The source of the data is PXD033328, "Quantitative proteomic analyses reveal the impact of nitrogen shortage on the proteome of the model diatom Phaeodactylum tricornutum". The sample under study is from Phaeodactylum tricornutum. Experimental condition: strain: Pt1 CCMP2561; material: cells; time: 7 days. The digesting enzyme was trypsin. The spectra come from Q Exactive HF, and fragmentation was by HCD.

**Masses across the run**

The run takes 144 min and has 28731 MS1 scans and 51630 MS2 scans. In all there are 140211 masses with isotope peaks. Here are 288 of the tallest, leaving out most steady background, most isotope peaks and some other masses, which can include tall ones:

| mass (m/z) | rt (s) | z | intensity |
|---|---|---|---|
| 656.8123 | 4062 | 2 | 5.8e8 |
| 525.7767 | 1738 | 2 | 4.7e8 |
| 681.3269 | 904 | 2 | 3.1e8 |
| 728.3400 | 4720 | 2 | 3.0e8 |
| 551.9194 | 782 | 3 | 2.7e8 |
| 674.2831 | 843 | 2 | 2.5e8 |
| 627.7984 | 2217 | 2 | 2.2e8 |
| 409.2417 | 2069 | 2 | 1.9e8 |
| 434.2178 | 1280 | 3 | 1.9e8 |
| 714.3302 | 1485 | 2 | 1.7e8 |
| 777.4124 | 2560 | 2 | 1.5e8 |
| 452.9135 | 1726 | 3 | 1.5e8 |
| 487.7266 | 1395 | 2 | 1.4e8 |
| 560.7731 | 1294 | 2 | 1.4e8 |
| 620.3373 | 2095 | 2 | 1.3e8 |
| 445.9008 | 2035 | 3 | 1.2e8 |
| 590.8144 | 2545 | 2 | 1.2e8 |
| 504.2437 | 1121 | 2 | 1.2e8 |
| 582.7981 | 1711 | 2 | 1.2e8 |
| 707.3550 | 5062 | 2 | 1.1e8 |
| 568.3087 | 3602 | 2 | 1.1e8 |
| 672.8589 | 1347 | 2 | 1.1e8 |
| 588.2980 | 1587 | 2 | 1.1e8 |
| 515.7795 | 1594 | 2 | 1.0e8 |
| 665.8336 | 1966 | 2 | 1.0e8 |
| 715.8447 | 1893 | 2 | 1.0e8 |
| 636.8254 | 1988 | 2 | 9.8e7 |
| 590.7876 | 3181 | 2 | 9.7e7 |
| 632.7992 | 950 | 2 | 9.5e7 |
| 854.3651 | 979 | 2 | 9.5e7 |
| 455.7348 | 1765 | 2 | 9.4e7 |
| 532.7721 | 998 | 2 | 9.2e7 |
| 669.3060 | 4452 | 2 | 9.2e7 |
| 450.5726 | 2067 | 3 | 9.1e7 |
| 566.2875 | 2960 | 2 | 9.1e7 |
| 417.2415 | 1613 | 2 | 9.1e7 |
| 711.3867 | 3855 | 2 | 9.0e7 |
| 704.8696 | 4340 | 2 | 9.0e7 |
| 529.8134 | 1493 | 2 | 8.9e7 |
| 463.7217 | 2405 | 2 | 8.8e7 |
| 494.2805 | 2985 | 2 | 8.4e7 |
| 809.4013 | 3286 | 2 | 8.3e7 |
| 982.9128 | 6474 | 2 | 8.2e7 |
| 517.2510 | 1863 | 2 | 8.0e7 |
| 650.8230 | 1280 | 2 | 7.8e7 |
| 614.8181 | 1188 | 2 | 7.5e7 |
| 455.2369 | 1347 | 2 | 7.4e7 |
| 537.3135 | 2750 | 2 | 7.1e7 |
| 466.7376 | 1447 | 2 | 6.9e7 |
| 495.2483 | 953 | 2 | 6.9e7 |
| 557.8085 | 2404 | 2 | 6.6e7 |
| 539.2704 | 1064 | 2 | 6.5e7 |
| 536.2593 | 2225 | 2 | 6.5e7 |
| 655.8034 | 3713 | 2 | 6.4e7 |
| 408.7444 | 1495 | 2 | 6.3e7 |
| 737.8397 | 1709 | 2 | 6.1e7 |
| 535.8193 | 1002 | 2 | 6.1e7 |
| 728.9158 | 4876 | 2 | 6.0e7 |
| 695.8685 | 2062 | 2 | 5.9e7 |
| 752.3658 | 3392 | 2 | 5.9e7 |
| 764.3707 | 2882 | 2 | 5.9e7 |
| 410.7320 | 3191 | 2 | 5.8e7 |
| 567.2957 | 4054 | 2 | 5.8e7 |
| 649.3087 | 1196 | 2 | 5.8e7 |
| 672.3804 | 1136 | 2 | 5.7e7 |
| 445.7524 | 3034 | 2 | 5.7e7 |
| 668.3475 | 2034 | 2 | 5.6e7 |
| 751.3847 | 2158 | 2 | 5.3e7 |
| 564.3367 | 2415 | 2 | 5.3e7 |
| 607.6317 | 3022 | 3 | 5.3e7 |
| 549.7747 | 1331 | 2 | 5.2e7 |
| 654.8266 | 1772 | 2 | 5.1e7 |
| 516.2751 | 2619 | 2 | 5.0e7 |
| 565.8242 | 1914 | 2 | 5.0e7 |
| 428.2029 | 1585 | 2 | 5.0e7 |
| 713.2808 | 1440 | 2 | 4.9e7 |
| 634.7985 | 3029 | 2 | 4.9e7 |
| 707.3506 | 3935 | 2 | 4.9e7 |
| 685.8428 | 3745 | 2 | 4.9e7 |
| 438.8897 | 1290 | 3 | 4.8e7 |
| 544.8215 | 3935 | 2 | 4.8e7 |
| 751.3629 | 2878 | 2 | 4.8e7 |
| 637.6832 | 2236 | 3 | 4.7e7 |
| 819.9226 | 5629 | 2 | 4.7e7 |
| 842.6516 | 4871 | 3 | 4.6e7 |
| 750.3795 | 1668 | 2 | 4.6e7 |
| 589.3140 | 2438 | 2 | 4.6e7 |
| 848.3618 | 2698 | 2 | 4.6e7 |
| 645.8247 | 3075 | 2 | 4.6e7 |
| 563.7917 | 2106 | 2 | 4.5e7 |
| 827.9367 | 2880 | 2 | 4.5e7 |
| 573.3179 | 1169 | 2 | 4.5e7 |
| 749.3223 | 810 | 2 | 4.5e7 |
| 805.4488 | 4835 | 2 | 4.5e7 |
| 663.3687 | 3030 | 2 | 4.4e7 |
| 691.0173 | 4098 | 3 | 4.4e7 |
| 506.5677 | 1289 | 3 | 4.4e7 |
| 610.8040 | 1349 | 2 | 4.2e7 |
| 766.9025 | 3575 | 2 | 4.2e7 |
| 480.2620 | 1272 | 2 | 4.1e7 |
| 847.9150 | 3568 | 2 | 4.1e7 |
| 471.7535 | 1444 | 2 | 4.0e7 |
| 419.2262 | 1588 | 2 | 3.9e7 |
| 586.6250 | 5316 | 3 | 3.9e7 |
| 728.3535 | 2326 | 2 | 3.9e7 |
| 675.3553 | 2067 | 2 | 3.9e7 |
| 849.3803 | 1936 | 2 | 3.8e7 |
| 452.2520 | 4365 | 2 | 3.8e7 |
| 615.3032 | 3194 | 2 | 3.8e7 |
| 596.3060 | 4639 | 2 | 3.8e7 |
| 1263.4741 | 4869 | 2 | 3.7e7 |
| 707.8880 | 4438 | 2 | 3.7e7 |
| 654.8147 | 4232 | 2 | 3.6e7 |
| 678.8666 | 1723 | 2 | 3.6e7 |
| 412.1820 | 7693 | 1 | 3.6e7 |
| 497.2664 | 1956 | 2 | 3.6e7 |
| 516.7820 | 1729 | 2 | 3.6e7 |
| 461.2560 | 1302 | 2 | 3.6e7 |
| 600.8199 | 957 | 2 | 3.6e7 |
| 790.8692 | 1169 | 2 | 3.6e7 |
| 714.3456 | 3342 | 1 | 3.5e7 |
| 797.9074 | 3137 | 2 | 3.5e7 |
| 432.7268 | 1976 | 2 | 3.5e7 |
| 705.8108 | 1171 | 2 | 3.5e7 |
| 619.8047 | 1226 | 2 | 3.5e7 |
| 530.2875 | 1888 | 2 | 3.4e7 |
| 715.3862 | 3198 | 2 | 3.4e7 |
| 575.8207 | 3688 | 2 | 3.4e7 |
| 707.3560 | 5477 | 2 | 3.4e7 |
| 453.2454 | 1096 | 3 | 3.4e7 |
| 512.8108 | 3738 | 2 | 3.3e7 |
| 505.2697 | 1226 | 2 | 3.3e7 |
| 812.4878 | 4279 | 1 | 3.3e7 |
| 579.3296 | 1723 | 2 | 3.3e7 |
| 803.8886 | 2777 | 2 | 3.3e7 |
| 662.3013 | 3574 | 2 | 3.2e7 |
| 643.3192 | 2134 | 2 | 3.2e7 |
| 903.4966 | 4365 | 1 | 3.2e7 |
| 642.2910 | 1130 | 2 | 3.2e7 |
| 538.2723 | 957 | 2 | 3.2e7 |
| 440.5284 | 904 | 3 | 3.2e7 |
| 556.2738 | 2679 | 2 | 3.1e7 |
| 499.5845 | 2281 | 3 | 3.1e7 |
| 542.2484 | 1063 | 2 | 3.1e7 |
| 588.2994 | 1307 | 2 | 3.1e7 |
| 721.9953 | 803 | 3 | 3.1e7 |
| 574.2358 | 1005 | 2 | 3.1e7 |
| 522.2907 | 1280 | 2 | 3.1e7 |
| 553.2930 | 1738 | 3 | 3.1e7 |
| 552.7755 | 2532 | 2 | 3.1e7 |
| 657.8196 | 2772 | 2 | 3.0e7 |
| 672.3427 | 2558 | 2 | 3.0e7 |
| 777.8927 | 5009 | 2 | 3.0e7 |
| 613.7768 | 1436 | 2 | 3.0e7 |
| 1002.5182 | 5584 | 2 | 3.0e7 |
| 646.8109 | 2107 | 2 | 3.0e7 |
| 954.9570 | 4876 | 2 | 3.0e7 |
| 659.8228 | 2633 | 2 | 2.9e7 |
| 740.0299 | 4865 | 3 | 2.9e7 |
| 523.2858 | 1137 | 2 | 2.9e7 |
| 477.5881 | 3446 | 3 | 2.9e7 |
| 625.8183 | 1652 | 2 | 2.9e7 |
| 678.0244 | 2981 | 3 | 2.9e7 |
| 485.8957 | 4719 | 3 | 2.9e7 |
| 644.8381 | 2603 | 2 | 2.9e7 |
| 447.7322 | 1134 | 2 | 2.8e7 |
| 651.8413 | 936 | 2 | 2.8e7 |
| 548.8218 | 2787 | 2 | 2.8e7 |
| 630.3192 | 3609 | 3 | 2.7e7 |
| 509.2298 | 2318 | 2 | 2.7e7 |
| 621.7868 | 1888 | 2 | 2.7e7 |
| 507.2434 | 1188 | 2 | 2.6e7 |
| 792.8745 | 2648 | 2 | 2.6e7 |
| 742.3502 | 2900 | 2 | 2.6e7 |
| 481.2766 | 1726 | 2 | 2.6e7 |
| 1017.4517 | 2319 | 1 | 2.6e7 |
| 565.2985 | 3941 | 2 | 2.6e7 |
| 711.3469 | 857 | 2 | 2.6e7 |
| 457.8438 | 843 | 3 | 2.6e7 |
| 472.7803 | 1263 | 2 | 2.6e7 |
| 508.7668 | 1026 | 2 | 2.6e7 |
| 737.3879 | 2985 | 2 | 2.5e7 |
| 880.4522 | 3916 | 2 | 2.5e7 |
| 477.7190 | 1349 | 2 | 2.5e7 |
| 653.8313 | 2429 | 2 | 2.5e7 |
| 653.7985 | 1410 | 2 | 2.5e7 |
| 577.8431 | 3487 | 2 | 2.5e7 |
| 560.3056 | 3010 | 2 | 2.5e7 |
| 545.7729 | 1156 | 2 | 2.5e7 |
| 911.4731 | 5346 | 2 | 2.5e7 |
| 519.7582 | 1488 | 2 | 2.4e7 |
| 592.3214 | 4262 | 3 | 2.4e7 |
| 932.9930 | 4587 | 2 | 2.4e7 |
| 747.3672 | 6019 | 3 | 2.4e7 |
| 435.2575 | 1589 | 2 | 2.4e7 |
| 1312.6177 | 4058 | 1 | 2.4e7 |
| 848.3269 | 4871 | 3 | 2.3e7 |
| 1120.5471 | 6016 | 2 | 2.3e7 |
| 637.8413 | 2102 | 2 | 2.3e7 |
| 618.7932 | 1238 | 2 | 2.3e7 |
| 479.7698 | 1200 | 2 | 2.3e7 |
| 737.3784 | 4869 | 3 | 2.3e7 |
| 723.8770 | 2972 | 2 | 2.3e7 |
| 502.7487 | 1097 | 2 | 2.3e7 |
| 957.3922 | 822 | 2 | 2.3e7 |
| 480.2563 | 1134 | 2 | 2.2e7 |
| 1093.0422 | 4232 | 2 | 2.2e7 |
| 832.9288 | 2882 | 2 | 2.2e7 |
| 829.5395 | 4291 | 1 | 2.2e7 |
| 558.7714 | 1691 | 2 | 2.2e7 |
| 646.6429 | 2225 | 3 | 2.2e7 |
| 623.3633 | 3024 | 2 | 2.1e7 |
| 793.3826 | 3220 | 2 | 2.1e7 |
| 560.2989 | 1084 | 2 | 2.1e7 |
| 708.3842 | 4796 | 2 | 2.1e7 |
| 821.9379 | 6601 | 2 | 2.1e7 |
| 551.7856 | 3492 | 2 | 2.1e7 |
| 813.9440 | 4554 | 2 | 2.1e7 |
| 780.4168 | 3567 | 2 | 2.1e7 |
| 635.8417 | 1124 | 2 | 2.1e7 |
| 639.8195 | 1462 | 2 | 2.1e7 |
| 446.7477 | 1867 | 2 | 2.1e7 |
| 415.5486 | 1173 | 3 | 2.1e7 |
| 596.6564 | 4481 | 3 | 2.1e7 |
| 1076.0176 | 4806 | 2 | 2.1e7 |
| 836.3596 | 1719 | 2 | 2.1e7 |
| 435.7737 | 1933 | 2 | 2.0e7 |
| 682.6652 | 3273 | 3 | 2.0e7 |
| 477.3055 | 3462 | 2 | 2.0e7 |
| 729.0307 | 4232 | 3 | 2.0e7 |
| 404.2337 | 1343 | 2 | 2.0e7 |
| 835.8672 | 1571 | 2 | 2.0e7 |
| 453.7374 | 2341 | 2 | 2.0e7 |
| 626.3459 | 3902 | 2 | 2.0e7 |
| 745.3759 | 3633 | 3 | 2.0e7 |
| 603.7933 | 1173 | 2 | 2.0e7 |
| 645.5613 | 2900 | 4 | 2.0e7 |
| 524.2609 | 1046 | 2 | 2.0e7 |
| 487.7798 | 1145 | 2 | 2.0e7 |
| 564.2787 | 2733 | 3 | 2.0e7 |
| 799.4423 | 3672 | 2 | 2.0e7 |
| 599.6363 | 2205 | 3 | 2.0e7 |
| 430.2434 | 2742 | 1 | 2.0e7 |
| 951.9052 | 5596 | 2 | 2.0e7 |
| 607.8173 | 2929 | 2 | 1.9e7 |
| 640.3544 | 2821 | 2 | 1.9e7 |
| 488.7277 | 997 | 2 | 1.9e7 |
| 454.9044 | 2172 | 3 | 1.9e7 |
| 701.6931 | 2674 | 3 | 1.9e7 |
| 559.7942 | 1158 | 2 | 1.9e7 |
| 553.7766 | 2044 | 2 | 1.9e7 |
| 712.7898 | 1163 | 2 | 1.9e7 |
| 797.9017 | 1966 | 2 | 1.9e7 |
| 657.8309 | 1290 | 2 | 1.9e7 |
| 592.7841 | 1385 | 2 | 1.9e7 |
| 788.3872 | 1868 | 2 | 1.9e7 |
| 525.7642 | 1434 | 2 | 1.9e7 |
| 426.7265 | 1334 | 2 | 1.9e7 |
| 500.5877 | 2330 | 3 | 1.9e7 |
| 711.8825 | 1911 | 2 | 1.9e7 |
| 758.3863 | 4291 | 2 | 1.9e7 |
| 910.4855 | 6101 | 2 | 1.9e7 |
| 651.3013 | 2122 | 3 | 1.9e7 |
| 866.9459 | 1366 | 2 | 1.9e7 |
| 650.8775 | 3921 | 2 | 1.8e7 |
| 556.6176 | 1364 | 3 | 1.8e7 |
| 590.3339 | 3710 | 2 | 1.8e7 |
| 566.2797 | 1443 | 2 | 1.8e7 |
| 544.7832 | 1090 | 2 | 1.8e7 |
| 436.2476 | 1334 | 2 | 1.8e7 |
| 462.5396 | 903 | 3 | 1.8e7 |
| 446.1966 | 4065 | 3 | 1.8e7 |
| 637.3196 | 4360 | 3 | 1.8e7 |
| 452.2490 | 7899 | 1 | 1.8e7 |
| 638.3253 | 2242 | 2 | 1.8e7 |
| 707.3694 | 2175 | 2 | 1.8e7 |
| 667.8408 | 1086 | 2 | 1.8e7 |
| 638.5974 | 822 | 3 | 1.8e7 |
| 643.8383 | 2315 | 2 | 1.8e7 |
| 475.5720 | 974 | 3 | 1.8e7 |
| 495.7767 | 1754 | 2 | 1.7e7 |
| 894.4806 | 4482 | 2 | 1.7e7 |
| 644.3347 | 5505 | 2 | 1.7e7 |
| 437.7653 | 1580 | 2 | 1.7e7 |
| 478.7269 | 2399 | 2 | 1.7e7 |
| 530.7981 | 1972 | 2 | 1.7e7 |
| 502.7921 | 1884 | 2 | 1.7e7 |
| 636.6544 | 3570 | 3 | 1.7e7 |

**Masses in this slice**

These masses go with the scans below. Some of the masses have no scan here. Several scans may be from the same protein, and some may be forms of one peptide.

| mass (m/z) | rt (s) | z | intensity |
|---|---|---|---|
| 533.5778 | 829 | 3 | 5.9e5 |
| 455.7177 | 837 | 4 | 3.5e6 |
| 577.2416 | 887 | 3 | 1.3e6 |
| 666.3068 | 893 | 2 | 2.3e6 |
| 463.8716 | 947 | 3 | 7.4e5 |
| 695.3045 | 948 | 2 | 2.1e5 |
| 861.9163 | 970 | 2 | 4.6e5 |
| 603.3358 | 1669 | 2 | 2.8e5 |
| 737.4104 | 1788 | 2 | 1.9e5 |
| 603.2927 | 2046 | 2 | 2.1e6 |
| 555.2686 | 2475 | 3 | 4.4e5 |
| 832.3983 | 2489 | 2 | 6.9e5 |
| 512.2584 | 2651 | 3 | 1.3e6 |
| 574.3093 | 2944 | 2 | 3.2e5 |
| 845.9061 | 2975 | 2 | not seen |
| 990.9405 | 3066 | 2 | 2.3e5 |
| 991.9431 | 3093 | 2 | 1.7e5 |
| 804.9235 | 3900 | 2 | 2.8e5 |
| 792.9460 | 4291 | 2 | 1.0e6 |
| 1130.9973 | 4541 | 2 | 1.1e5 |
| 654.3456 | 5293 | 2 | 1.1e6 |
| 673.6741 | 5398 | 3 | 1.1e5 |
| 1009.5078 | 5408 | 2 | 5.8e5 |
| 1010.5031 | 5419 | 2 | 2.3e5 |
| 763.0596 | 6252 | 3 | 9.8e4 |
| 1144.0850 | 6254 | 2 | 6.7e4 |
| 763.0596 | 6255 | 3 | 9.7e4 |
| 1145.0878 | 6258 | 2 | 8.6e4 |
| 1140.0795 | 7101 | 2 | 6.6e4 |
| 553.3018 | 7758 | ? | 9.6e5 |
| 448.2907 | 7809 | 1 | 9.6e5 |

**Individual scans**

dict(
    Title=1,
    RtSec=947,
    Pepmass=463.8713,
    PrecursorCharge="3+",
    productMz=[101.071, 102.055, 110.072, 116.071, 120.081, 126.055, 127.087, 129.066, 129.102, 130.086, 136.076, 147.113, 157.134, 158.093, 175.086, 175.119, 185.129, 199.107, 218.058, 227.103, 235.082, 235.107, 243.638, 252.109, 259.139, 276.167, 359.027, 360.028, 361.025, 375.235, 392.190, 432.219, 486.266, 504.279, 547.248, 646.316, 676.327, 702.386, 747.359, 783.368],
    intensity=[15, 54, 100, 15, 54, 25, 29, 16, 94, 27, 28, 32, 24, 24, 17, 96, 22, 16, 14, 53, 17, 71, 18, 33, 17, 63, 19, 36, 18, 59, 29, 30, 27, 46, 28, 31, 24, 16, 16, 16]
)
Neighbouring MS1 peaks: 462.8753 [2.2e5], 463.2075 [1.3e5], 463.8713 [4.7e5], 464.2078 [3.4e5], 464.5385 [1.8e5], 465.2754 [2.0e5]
Assignments: 175.119 = y1 +R; 276.167 = y2 +T; 375.235 = y3 +V; 504.279 = y4 +E; 676.327 = y6 +GD; 747.359 = y7 +A; 158.093 = y1-NH3; 259.139 = y2-NH3; 486.266 = y4-H2O; 243.638 = y4-H2O++; 235.107 = a2; 101.071 = AG-CO internal; 129.066 = AG internal; 252.109 = NH internal; 102.055 = E immonium; 110.072 = H immonium; 120.081 = F immonium
Candidate: DFNHEAGDEVTR
Confidence in the match: 99%
Other contenders: none found
From: RRM domain-containing protein (PHATRDRAFT_43274, B7FR73)

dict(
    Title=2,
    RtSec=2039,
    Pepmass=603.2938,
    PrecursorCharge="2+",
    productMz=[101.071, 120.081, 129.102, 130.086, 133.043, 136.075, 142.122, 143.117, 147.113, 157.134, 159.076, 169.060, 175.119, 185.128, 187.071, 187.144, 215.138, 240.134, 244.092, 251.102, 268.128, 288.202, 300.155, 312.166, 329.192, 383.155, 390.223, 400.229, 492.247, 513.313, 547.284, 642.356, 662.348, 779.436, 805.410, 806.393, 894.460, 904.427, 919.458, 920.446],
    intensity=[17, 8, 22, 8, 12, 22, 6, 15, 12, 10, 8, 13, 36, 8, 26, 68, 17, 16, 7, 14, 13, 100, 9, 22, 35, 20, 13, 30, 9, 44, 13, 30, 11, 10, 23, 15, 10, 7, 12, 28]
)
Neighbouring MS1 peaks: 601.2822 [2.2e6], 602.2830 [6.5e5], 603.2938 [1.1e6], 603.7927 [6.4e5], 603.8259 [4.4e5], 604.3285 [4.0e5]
Assignments: 175.119 = y1 +R; 329.192 = y3 +PG; 400.229 = y4 +A; 513.313 = y5 +L; 642.356 = y6 +E; 920.446 = y8 +DY; 187.071 = b2 +EG; 312.166 = y3-NH3; 169.060 = b2-H2O; 268.128 = b3-H2O; 383.155 = b4-H2O; 159.076 = a2; 157.134 = LA-CO internal; 185.128 = LA internal; 136.075 = Y immonium
Candidate: EGVDYELAPGR
Confidence in the match: 99%
Other contenders: none found
From: Membrane alanyl aminopeptidase (PHATRDRAFT_29309, B7G5Z3)

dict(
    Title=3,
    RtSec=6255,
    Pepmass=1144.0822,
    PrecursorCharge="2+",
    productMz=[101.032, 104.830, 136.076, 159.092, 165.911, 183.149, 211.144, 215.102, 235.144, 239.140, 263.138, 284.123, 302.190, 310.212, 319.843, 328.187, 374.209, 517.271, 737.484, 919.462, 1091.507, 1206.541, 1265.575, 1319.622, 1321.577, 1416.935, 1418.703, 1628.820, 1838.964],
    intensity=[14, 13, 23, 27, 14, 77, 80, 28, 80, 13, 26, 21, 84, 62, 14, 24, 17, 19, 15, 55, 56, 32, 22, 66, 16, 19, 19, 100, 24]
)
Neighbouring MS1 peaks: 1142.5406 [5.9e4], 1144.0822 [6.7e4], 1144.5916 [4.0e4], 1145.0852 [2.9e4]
Assignments: 919.462 = y7; 1091.507 = y9 +GD; 1206.541 = y10 +D; 1319.622 = y11 +L; 1418.703 = y12 +V; 1628.820 = y14 +PL; 1838.964 = y16 +PI; 263.138 = b2 +YV; 235.144 = a2; 183.149 = PI-CO internal; 211.144 = PI internal; 284.123 = GEP internal; 310.212 = PLV internal; 328.187 = VLD internal; 136.076 = Y immonium
Candidate: YVGEPIPLVLDGDETC(+57.02)LQLR
Confidence in the match: 90%
Other contenders: none found
From: Membrane alanyl aminopeptidase (PHATRDRAFT_29309, B7G5Z3)

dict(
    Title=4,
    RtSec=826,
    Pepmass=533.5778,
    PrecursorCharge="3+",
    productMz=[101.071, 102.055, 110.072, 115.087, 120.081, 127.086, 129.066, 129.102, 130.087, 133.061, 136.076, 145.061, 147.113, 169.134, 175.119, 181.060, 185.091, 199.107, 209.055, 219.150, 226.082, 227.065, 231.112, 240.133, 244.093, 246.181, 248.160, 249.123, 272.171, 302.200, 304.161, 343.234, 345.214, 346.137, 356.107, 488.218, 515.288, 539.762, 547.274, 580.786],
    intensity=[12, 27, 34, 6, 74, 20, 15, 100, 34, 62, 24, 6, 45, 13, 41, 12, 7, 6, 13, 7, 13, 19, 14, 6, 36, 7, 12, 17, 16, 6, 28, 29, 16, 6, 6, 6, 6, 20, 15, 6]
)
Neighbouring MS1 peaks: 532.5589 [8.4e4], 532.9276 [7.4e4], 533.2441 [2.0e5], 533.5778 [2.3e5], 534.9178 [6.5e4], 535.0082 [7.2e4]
Assignments: 147.113 = y1 +K; 246.181 = y2 +V; 343.234 = y3 +P; 539.762 = y10++; 244.093 = b2 +DQ; 129.102 = y1-H2O; 130.087 = y1-NH3; 226.082 = b2-H2O; 227.065 = b2-NH3; 356.107 = b3-NH3; 101.071 = Q immonium; 102.055 = E immonium; 120.081 = F immonium
Candidate: DQEFSGDM(+15.99)NSKPVK selected as M+1
Confidence in the match: 90%
Other contenders: none found
From: Membrane alanyl aminopeptidase (PHATRDRAFT_29309, B7G5Z3)

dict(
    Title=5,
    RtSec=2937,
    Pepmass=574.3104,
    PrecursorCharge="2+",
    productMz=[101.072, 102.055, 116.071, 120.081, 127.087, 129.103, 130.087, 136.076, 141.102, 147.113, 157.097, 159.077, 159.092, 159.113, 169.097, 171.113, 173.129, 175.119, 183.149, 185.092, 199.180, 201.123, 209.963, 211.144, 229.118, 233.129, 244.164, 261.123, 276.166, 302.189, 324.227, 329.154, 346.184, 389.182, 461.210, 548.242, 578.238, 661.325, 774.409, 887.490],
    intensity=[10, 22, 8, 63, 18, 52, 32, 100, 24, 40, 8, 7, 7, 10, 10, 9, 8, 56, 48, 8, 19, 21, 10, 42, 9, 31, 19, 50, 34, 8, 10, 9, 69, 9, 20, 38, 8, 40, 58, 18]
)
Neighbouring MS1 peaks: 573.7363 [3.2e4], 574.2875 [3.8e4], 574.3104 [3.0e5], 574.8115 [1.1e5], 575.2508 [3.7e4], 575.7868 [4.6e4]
Assignments: 175.119 = y1 +R; 346.184 = y3 +GN; 461.210 = y4 +N(+0.98); 548.242 = y5 +S; 661.325 = y6 +L; 774.409 = y7 +L; 887.490 = y8 +I; 261.123 = b2 +YP; 329.154 = y3-NH3; 233.129 = a2; 173.129 = LS-CO internal; 183.149 = PI-CO internal; 201.123 = LS internal; 211.144 = PI internal; 324.227 = PIL internal; 136.076 = Y immonium
Candidate: YPILLSN(+0.98)GNR
Confidence in the match: 98%
Other contenders: none found
From: Membrane alanyl aminopeptidase (PHATRDRAFT_29309, B7G5Z3)

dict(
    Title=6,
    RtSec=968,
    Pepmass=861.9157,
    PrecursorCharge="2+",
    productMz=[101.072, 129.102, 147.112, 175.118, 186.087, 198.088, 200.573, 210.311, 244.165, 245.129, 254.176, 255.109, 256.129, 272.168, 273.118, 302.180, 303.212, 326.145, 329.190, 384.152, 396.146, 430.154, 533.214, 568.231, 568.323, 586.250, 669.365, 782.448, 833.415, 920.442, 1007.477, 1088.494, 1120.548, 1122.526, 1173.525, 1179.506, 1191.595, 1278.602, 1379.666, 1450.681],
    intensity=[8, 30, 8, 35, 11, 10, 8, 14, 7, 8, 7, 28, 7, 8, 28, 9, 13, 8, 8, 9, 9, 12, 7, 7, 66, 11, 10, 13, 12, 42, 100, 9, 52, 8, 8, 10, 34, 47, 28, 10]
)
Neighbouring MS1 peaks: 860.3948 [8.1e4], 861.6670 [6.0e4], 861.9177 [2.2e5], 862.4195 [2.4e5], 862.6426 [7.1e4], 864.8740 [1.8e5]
Assignments: 175.118 = y1 +R; 272.168 = y2 +P; 329.190 = y3 +G; 833.415 = y8; 920.442 = y9 +S; 1007.477 = y10 +S; 1120.548 = y11 +I; 1191.595 = y12 +A; 1379.666 = y14 +TS; 273.118 = b3 +GNT; 255.109 = b3-H2O; 326.145 = b4-H2O; 586.250 = b7-NH3; 256.129 = TGP internal; 101.072 = Q immonium
Candidate: GNTATSAISSSSTQTGPR
Confidence in the match: 99%
Other contenders: none found
From: RRM domain-containing protein (PHATRDRAFT_43274, B7FR73)

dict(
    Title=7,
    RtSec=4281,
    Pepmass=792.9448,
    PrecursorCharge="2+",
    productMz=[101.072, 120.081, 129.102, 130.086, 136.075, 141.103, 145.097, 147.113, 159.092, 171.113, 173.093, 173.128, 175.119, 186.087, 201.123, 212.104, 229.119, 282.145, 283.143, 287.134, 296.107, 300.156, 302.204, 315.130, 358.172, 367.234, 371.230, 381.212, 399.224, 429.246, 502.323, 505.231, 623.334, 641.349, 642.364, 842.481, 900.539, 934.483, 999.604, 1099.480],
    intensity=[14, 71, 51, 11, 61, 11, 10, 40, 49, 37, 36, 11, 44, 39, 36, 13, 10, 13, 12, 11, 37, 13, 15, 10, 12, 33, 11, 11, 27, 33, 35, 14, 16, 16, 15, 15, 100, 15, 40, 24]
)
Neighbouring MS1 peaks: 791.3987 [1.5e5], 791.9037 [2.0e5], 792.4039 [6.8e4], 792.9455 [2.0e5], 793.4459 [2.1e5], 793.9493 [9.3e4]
Assignments: 147.113 = y1 +K; 502.323 = y4 +LEL; 900.539 = y8; 999.604 = y9 +V; 173.093 = b2 +AT; 358.172 = b4 +GQ; 129.102 = y1-H2O; 130.086 = y1-NH3; 371.230 = y3-H2O; 212.104 = b3-H2O; 145.097 = a2; 282.145 = PTT-H2O internal; 287.134 = TGQ internal; 300.156 = PTT internal; 315.130 = GQE internal; 399.224 = VPTT internal; 641.349 = PTTVLE internal; 101.072 = Q immonium
Candidate: ATGQEVVPTTVLELK
Confidence in the match: 90%
Other contenders: none found
From: Membrane alanyl aminopeptidase (PHATRDRAFT_29309, B7G5Z3)

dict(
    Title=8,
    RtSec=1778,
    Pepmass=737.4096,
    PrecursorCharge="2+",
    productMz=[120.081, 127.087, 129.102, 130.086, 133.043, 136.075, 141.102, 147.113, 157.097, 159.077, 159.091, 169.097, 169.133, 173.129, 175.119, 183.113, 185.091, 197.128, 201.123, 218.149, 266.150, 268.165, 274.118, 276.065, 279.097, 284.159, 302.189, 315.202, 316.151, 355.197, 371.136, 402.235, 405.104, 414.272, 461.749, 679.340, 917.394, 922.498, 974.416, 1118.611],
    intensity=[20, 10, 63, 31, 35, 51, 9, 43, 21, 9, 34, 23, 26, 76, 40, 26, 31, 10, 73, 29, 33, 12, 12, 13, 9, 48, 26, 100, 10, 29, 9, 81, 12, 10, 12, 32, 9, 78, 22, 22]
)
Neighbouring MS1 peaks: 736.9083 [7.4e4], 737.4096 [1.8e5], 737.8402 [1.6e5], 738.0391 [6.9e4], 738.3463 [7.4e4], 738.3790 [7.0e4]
Assignments: 147.113 = y1 +K; 922.498 = y8; 461.749 = y8++; 1118.611 = y10 +PV; 185.091 = b2 +SP; 284.159 = b3 +V; 355.197 = b4 +A; 129.102 = y1-H2O; 130.086 = y1-NH3; 266.150 = b3-H2O; 157.097 = a2; 268.165 = PVA internal; 679.340 = PPVQQE internal
Candidate: SPVAPVPPVQQEPK selected as M+1
Confidence in the match: 75%
Other contenders: none found
From: RRM domain-containing protein (PHATRDRAFT_43274, B7FR73), if the peptide is right

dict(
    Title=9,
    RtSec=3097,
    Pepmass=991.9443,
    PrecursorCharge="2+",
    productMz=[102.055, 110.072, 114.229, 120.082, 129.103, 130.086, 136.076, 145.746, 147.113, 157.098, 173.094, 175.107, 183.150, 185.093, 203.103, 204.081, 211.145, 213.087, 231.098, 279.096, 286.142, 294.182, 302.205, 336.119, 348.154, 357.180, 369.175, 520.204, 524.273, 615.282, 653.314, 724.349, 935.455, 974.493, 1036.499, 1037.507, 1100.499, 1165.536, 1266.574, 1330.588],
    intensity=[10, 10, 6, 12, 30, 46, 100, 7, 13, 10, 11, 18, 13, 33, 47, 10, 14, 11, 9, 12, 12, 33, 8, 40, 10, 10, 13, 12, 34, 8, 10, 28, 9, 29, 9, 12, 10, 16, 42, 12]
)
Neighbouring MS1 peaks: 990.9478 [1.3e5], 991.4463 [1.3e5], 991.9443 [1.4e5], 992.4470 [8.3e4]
Assignments: 147.113 = y1 +K; 294.182 = y2 +F; 524.273 = y4 +TE; 653.314 = y5 +E; 724.349 = y6 +A; 1100.499 = y9 +TM(+15.99)Q; 1330.588 = y11 +TE; 203.103 = b2 +TT; 129.103 = y1-H2O; 130.086 = y1-NH3; 935.455 = y8-CH4SO; 1036.499 = y9-CH4SO; 1165.536 = y10-CH4SO; 185.093 = b2-H2O; 348.154 = b3-H2O; 520.204 = b5-H2O; 175.107 = a2; 213.087 = TE-H2O internal; 231.098 = TE internal; 279.096 = YD internal; 286.142 = DGL internal; 336.119 = YDG internal; 102.055 = E immonium; 120.082 = F immonium; 136.076 = Y immonium; 1037.507 = y9-CH4SO M+1
Candidate: TTYDGLTETM(+15.99)QAETEFK selected as M+2
Confidence in the match: 99%
Other contenders: none found
From: Membrane alanyl aminopeptidase (PHATRDRAFT_29309, B7G5Z3)

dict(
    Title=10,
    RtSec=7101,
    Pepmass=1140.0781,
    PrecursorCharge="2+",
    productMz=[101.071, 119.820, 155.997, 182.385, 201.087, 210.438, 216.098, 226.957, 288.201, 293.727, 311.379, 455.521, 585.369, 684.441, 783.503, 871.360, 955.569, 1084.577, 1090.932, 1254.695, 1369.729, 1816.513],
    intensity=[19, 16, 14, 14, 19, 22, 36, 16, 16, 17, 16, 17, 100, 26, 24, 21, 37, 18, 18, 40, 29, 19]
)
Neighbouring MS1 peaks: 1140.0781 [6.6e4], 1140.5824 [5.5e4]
Assignments: 288.201 = y2 +LR; 585.369 = y5 +PSL; 684.441 = y6 +V; 783.503 = y7 +V; 955.569 = y9 +GD; 1254.695 = y12 +GLE; 1369.729 = y13 +D; 201.087 = b2 +EA; 216.098 = SQ internal; 101.071 = Q immonium
Candidate: EASQVFTFDGLEGDVVPSLLR
Confidence in the match: 90%
Other contenders: none found
From: Membrane alanyl aminopeptidase (PHATRDRAFT_29309, B7G5Z3)

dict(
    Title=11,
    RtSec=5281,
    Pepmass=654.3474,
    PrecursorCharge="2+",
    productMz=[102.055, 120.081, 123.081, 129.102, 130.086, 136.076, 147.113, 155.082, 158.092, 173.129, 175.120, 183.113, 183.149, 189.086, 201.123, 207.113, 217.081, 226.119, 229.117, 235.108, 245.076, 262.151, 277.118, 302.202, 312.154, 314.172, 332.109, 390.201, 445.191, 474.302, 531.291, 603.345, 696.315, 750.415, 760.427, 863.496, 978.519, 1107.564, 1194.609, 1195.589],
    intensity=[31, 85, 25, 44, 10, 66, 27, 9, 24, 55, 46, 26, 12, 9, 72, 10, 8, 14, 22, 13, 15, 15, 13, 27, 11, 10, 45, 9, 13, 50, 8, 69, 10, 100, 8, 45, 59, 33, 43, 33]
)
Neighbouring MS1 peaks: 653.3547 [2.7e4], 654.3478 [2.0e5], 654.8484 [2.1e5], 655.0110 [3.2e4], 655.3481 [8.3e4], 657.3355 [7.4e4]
Assignments: 175.120 = y1 +R; 262.151 = y2 +S; 474.302 = y4 +IV; 603.345 = y5 +E; 750.415 = y6 +F; 863.496 = y7 +L; 978.519 = y8 +D; 1107.564 = y9 +E; 1194.609 = y10 +S; 201.123 = b2 +LS; 445.191 = b4 +ED; 158.092 = y1-NH3; 183.113 = b2-H2O; 312.154 = b3-H2O; 173.129 = a2; 189.086 = SE-CO internal; 217.081 = SE internal; 229.117 = DL internal; 245.076 = ED internal; 277.118 = FE internal; 332.109 = SED internal; 390.201 = LFE internal; 102.055 = E immonium; 120.081 = F immonium
Candidate: LSEDLFEIVSR
Confidence in the match: 99%
Other contenders: none found
From: Membrane alanyl aminopeptidase (PHATRDRAFT_29309, B7G5Z3)

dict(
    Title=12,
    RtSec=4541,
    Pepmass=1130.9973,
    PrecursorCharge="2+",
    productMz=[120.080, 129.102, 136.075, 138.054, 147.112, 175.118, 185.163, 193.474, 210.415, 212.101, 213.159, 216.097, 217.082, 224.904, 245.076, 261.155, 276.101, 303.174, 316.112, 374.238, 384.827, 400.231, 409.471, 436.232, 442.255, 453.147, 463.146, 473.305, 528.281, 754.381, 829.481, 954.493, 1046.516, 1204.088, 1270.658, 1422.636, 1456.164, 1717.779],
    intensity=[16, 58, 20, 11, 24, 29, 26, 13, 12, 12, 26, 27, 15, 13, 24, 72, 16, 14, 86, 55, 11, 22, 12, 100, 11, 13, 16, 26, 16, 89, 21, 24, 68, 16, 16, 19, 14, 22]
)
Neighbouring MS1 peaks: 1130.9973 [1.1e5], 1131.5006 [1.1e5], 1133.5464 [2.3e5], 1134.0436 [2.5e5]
Assignments: 147.112 = y1 +K; 261.155 = y2 +N; 374.238 = y3 +L; 473.305 = y4 +V; 829.481 = y8; 245.076 = b2 +DE; 316.112 = b3 +A; 463.146 = b4 +M(+15.99); 129.102 = y1-H2O; 217.082 = a2; 120.080 = F immonium; 136.075 = Y immonium
Candidate: DEAM(+15.99)QTFYDDAEGDALVLNK
Confidence in the match: 90%
Other contenders: none found
From: Membrane alanyl aminopeptidase (PHATRDRAFT_29309, B7G5Z3)

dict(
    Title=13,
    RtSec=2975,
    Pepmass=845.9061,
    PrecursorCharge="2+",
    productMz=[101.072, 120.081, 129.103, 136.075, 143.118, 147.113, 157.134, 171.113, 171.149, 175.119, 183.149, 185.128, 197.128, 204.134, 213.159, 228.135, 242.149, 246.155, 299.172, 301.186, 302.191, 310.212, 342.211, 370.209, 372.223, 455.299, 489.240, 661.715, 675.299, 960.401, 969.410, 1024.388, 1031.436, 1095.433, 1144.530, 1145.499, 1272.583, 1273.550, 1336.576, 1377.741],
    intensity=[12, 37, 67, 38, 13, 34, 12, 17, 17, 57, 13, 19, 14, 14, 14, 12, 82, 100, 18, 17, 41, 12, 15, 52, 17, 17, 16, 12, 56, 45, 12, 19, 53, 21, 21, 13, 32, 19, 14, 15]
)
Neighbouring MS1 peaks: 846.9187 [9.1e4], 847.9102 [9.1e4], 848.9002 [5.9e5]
Assignments: 175.119 = y1 +R; 246.155 = y2 +A; 489.240 = y5 +GAD; 675.299 = y7 +GE; 1024.388 = y10 +SM(+15.99)D; 1095.433 = y11 +A; 1336.576 = y14 +GAL; 185.128 = b2 +IA; 242.149 = b3 +G; 960.401 = y10-CH4SO; 1031.436 = y11-CH4SO; 1272.583 = y14-CH4SO; 157.134 = a2; 228.135 = GLG internal; 299.172 = AGLG internal
Candidate: IAGLGALASM(+15.99)DGEGADAR
Confidence in the match: 99%
Other contenders: none found
From: Membrane alanyl aminopeptidase (PHATRDRAFT_29309, B7G5Z3)

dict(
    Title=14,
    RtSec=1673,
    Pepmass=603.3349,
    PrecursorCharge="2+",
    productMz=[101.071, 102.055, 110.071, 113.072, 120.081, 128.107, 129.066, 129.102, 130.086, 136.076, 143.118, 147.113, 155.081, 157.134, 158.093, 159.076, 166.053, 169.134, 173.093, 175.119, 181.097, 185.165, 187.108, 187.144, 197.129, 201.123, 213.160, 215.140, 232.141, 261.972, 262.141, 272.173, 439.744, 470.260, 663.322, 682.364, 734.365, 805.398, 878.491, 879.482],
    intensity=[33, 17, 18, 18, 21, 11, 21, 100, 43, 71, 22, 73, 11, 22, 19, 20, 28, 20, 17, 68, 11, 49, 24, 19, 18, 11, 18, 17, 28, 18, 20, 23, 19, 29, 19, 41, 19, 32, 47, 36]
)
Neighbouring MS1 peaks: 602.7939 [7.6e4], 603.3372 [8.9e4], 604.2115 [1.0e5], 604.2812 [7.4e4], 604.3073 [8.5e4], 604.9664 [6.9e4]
Assignments: 175.119 = y1 +R; 682.364 = y6; 878.491 = y8 +PV; 439.744 = y8++; 213.160 = b2 +IV; 158.093 = y1-NH3; 185.165 = a2; 102.055 = E immonium; 110.071 = H immonium
Candidate: IVDPVGLHEAR
Confidence in the match: 90%
Other contenders: none found
From: Membrane alanyl aminopeptidase (PHATRDRAFT_29309, B7G5Z3)

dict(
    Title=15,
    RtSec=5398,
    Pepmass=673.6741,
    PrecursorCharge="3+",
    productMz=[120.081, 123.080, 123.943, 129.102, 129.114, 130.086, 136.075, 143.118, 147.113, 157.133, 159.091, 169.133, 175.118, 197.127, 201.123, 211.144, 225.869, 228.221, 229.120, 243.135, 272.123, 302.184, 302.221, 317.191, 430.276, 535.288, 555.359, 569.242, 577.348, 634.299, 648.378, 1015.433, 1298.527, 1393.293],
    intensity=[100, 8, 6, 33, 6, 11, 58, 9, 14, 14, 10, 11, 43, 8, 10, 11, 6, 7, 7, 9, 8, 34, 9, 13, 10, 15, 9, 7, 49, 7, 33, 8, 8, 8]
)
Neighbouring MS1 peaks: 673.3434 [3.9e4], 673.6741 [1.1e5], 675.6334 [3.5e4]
Assignments: 175.118 = y1 +R; 317.191 = y3 +AA; 430.276 = y4 +L; 577.348 = y5 +F; 648.378 = y6 +A; 243.135 = b2 +LE; 169.133 = PV-CO internal; 197.127 = PV internal; 201.123 = EV-CO internal; 229.120 = EV internal; 120.081 = F immonium; 129.114 = R immonium
Candidate: LEPVSGEVDESDLAFLAAR selected as M+1
Confidence in the match: 90%
Other contenders: none found
From: Membrane alanyl aminopeptidase (PHATRDRAFT_29309, B7G5Z3)

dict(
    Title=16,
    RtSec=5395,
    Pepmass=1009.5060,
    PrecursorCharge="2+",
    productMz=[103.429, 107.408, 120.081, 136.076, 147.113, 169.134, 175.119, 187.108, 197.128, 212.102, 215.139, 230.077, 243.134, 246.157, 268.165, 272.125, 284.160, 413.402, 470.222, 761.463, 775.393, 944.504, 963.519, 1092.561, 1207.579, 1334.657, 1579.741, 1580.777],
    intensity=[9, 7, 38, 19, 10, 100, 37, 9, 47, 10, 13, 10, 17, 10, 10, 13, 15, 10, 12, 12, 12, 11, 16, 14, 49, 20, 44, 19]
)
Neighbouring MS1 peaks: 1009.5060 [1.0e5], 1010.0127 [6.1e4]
Assignments: 175.119 = y1 +R; 246.157 = y2 +A; 761.463 = y7; 963.519 = y9 +SD; 1092.561 = y10 +E; 1207.579 = y11 +D; 1579.741 = y15; 243.134 = b2 +LE; 215.139 = a2; 169.134 = PV-CO internal; 187.108 = VS internal; 197.128 = PV internal; 284.160 = PVS internal; 470.222 = PVSGE internal; 120.081 = F immonium
Candidate: LEPVSGEVDESDLAFLAAR
Confidence in the match: 90%
Other contenders: none found
From: Membrane alanyl aminopeptidase (PHATRDRAFT_29309, B7G5Z3)

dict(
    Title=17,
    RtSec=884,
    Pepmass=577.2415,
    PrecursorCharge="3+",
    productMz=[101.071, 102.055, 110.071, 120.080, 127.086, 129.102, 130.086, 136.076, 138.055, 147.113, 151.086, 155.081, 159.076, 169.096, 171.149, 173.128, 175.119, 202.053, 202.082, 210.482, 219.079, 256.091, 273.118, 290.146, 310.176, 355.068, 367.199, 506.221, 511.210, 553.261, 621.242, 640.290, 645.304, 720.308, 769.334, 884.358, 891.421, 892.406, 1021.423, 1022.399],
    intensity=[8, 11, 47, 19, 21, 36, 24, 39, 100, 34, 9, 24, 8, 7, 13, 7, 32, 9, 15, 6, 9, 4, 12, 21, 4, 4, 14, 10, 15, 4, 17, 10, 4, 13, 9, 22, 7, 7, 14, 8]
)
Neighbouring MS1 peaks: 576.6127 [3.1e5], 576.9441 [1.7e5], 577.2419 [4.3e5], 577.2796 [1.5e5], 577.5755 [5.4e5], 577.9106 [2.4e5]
Assignments: 147.113 = y1 +K; 310.176 = y2 +Y; 367.199 = y3 +G; 553.261 = y5 +GE; 640.290 = y6 +S; 769.334 = y7 +E; 884.358 = y8 +D; 1021.423 = y9 +H; 511.210 = y9++; 219.079 = b2 +AM(+15.99); 129.102 = y1-H2O; 130.086 = y1-NH3; 155.081 = b2-CH4SO; 273.118 = NSA internal; 102.055 = E immonium; 110.071 = H immonium; 120.080 = F immonium; 136.076 = Y immonium
Candidate: AM(+15.99)NSAAFHDESGEGYK
Confidence in the match: 99%
Other contenders: none found
From: Membrane alanyl aminopeptidase (PHATRDRAFT_29309, B7G5Z3)

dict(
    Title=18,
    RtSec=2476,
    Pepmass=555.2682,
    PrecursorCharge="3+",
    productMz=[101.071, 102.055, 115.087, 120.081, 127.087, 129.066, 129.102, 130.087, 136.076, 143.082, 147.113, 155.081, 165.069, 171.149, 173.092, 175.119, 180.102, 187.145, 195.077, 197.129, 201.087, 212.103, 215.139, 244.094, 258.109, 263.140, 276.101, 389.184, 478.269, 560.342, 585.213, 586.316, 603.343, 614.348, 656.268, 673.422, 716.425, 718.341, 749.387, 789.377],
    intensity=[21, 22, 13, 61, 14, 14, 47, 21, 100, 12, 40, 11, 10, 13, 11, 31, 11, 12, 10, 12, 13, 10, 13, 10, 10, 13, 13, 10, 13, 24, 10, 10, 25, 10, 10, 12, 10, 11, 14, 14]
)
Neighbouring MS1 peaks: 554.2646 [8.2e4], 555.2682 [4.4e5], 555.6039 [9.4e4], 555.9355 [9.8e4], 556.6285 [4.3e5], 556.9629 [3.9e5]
Assignments: 147.113 = y1 +K; 478.269 = y4 +LAM(+15.99); 749.387 = y7 +AAE; 129.102 = y1-H2O; 130.087 = y1-NH3; 614.348 = y6-CH4SO; 585.213 = b5-H2O; 102.055 = a1; 101.071 = Q immonium
Candidate: ETDQEQIAAAELAM(+15.99)K
Confidence in the match: 60%
Other contenders: none found
From: Membrane alanyl aminopeptidase (PHATRDRAFT_29309, B7G5Z3), if the peptide is right

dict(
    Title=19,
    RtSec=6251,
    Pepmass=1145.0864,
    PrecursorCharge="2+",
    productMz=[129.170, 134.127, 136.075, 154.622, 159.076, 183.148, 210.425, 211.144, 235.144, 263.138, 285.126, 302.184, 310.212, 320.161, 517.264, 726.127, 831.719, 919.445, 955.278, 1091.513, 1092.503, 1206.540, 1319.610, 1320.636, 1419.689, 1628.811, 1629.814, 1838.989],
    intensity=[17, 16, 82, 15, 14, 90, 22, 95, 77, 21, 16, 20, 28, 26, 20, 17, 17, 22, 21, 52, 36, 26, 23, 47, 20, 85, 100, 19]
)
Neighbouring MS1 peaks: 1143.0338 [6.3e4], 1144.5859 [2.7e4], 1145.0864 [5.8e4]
Assignments: 1091.513 = y9; 1206.540 = y10 +D; 1319.610 = y11 +L; 1628.811 = y14 +PLV; 1838.989 = y16 +PI; 263.138 = b2 +YV; 320.161 = b3 +G; 235.144 = a2; 310.212 = PLV internal; 136.075 = Y immonium; 1629.814 = y14 M+1
Candidate: YVGEPIPLVLDGDETC(+57.02)LQLR selected as M+2
Confidence in the match: 90%
Other contenders: none found
From: Membrane alanyl aminopeptidase (PHATRDRAFT_29309, B7G5Z3)

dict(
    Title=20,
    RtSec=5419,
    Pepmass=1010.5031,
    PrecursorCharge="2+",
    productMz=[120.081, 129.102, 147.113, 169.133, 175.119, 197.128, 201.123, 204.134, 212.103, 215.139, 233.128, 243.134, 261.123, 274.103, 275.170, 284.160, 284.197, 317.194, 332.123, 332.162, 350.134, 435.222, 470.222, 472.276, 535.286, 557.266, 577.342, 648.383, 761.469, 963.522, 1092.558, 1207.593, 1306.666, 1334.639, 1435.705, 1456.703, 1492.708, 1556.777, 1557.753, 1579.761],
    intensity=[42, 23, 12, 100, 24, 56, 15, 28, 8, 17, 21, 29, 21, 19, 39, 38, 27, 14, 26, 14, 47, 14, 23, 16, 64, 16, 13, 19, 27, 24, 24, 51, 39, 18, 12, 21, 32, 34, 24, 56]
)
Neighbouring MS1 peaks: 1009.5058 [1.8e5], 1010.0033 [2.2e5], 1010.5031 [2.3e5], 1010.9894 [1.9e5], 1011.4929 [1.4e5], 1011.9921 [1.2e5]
Assignments: 175.119 = y1 +R; 317.194 = y3 +AA; 577.342 = y5 +FL; 648.383 = y6 +A; 761.469 = y7 +L; 963.522 = y9 +SD; 1092.558 = y10 +E; 1207.593 = y11 +D; 1306.666 = y12 +V; 1435.705 = y13 +E; 1492.708 = y14 +G; 1579.761 = y15 +S; 243.134 = b2 +LE; 215.139 = a2; 274.103 = SGE internal; 284.160 = PVS internal; 470.222 = PVSGE internal; 120.081 = F immonium
Candidate: LEPVSGEVDESDLAFLAAR selected as M+2
Confidence in the match: 90%
Other contenders: none found
From: Membrane alanyl aminopeptidase (PHATRDRAFT_29309, B7G5Z3)

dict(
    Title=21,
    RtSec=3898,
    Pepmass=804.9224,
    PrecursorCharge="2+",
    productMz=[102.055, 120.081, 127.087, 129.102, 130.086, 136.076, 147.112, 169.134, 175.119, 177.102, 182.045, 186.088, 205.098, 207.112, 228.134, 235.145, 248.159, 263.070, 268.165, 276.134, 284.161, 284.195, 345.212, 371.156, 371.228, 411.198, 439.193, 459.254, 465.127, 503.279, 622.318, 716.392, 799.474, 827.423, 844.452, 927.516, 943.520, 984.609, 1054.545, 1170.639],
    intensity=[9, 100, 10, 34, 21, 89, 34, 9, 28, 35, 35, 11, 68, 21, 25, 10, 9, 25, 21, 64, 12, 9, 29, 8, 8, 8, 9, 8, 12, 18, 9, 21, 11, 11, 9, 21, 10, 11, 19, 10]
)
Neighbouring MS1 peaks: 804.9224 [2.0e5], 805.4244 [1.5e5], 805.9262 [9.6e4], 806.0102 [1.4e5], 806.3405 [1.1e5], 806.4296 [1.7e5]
Assignments: 147.112 = y1 +K; 503.279 = y4 +DQL; 716.392 = y6 +NV; 844.452 = y7 +Q; 943.520 = y8 +V; 1170.639 = y10 +VQ; 205.098 = b2 +GF; 276.134 = b3 +A; 439.193 = b4 +Y; 129.102 = y1-H2O; 130.086 = y1-NH3; 371.228 = y3-NH3; 827.423 = y7-NH3; 1054.545 = y9-NH3; 177.102 = a2; 411.198 = a4; 228.134 = VQ internal; 120.081 = F immonium; 136.076 = Y immonium
Candidate: GFAYVQVQNVDQLK
Confidence in the match: 99%
Other contenders: none found
From: RRM domain-containing protein (PHATRDRAFT_43274, B7FR73)

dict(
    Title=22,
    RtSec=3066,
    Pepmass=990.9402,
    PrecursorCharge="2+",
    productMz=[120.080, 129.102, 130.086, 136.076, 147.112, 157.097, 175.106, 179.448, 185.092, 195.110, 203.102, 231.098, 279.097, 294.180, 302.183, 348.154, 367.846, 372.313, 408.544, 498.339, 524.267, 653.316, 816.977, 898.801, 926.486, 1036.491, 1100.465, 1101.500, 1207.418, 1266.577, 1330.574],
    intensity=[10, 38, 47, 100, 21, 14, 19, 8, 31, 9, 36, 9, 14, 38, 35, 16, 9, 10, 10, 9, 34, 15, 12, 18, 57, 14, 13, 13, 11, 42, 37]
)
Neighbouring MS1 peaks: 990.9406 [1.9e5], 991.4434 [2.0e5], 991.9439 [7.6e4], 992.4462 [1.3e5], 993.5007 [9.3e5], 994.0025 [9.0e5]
Assignments: 147.112 = y1 +K; 294.180 = y2 +F; 524.267 = y4 +TE; 653.316 = y5 +E; 1330.574 = y11; 203.102 = b2 +TT; 129.102 = y1-H2O; 130.086 = y1-NH3; 1036.491 = y9-CH4SO; 1266.577 = y11-CH4SO; 185.092 = b2-H2O; 348.154 = b3-H2O; 175.106 = a2; 231.098 = TE internal; 279.097 = YD internal; 120.080 = F immonium; 136.076 = Y immonium
Candidate: TTYDGLTETM(+15.99)QAETEFK
Confidence in the match: 90%
Other contenders: none found
From: Membrane alanyl aminopeptidase (PHATRDRAFT_29309, B7G5Z3)

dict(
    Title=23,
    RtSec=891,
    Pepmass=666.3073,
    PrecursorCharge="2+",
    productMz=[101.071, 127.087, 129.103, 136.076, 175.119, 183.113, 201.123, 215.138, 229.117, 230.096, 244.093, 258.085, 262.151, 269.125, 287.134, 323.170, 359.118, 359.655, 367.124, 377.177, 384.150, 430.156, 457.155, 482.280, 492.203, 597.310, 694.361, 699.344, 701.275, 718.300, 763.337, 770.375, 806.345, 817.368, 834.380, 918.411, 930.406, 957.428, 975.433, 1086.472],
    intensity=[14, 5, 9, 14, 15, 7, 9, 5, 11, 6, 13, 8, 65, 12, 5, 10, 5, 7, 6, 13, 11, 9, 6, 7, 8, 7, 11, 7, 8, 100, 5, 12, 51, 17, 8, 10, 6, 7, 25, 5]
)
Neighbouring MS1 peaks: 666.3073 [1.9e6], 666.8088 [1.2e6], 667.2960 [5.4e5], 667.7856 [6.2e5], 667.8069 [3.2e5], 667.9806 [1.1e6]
Assignments: 175.119 = y1 +R; 262.151 = y2 +S; 377.177 = y3 +D; 492.203 = y4 +D; 718.300 = y6 +PE; 359.655 = y6++; 817.368 = y7 +V; 918.411 = y8 +T; 975.433 = y9 +G; 229.117 = b2 +LD; 701.275 = y6-NH3; 957.428 = y9-H2O; 1086.472 = y10-NH3; 201.123 = a2; 244.093 = DQ internal; 269.125 = QGT-H2O internal; 287.134 = QGT internal; 457.155 = PEDD internal; 101.071 = Q immonium
Candidate: LDQGTVPEDDSR
Confidence in the match: 99%
Other contenders: none found
From: Membrane alanyl aminopeptidase (PHATRDRAFT_29309, B7G5Z3)

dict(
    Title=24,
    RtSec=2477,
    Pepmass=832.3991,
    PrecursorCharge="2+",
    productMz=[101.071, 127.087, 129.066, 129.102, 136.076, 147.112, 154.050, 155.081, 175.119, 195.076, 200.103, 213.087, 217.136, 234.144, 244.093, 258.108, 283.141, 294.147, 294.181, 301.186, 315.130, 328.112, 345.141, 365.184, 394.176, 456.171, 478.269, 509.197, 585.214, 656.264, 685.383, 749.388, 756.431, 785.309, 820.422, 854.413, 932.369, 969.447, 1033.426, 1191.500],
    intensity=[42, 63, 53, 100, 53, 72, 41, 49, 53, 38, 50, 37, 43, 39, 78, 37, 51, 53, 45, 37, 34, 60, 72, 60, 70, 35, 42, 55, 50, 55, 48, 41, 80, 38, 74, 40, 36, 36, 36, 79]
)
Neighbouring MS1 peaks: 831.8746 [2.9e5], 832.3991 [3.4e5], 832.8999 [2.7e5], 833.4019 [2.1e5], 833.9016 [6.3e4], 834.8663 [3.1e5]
Assignments: 147.112 = y1 +K; 294.147 = y2 +M(+15.99); 365.184 = y3 +A; 478.269 = y4 +L; 749.388 = y7 +AAE; 820.422 = y8 +A; 129.102 = y1-H2O; 301.186 = y3-CH4SO; 685.383 = y7-CH4SO; 213.087 = b2-H2O; 328.112 = b3-H2O; 456.171 = b4-H2O; 585.214 = b5-H2O; 345.141 = TDQ internal; 101.071 = Q immonium
Candidate: ETDQEQIAAAELAM(+15.99)K
Confidence in the match: 90%
Other contenders: none found
From: Membrane alanyl aminopeptidase (PHATRDRAFT_29309, B7G5Z3)

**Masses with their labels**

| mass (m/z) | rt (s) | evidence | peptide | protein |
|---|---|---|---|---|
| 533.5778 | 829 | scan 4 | DQEFSGDM(+15.99)NSKPVK selected as M+1 | Membrane alanyl aminopeptidase (B7G5Z3) |
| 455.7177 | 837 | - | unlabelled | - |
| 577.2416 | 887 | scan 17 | AM(+15.99)NSAAFHDESGEGYK | Membrane alanyl aminopeptidase (B7G5Z3) |
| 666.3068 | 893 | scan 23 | LDQGTVPEDDSR | Membrane alanyl aminopeptidase (B7G5Z3) |
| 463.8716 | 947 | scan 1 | DFNHEAGDEVTR | RRM domain-containing protein (B7FR73) |
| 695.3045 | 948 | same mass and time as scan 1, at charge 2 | DFNHEAGDEVTR | RRM domain-containing protein (B7FR73) |
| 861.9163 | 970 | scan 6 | GNTATSAISSSSTQTGPR | RRM domain-containing protein (B7FR73) |
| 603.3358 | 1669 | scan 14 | IVDPVGLHEAR | Membrane alanyl aminopeptidase (B7G5Z3) |
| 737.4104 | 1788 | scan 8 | SPVAPVPPVQQEPK selected as M+1 (uncertain) | RRM domain-containing protein (B7FR73), if the peptide is right |
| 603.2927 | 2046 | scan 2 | EGVDYELAPGR | Membrane alanyl aminopeptidase (B7G5Z3) |
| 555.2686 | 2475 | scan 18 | ETDQEQIAAAELAM(+15.99)K (uncertain) | Membrane alanyl aminopeptidase (B7G5Z3), if the peptide is right |
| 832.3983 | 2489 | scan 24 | ETDQEQIAAAELAM(+15.99)K | Membrane alanyl aminopeptidase (B7G5Z3) |
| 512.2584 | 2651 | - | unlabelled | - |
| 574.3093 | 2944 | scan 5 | YPILLSN(+0.98)GNR | Membrane alanyl aminopeptidase (B7G5Z3) |
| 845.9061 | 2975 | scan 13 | IAGLGALASM(+15.99)DGEGADAR | Membrane alanyl aminopeptidase (B7G5Z3) |
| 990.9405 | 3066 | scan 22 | TTYDGLTETM(+15.99)QAETEFK | Membrane alanyl aminopeptidase (B7G5Z3) |
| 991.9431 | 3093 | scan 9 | TTYDGLTETM(+15.99)QAETEFK selected as M+2 | Membrane alanyl aminopeptidase (B7G5Z3) |
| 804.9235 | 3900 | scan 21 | GFAYVQVQNVDQLK | RRM domain-containing protein (B7FR73) |
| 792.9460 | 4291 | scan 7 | ATGQEVVPTTVLELK | Membrane alanyl aminopeptidase (B7G5Z3) |
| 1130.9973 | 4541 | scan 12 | DEAM(+15.99)QTFYDDAEGDALVLNK | Membrane alanyl aminopeptidase (B7G5Z3) |
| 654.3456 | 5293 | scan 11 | LSEDLFEIVSR | Membrane alanyl aminopeptidase (B7G5Z3) |
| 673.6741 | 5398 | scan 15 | LEPVSGEVDESDLAFLAAR selected as M+1 | Membrane alanyl aminopeptidase (B7G5Z3) |
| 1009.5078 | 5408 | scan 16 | LEPVSGEVDESDLAFLAAR | Membrane alanyl aminopeptidase (B7G5Z3) |
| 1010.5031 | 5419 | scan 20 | LEPVSGEVDESDLAFLAAR selected as M+2 | Membrane alanyl aminopeptidase (B7G5Z3) |
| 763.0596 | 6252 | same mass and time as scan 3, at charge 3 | YVGEPIPLVLDGDETC(+57.02)LQLR | Membrane alanyl aminopeptidase (B7G5Z3) |
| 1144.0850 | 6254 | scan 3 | YVGEPIPLVLDGDETC(+57.02)LQLR | Membrane alanyl aminopeptidase (B7G5Z3) |
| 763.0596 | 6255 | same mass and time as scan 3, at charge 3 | YVGEPIPLVLDGDETC(+57.02)LQLR | Membrane alanyl aminopeptidase (B7G5Z3) |
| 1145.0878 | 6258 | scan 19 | YVGEPIPLVLDGDETC(+57.02)LQLR selected as M+2 | Membrane alanyl aminopeptidase (B7G5Z3) |
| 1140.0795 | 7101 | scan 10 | EASQVFTFDGLEGDVVPSLLR | Membrane alanyl aminopeptidase (B7G5Z3) |
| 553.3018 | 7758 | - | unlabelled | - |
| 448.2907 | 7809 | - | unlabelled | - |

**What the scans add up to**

- Scans 1, 6 and 21: 3 peptides of RRM domain-containing protein (PHATRDRAFT_43274, B7FR73). These scans cover residues 115-128, 190-201 and 283-300 of its 352 residues. Scan 8 may belong here too.
- Scans 2, 3, 4, 5, 7, 9, 10, 11, 12, 13, 14, 15, 16, 17, 19, 20, 22, 23 and 24: 15 peptides of Membrane alanyl aminopeptidase (PHATRDRAFT_29309, B7G5Z3). These scans cover residues 9-28, 39-49, 124-145, 301-314, 459-494, 502-520, 591-601, 618-634, 658-672, 684-721, 763-778 and 828-838 of its 842 residues. Scan 18 may belong here too.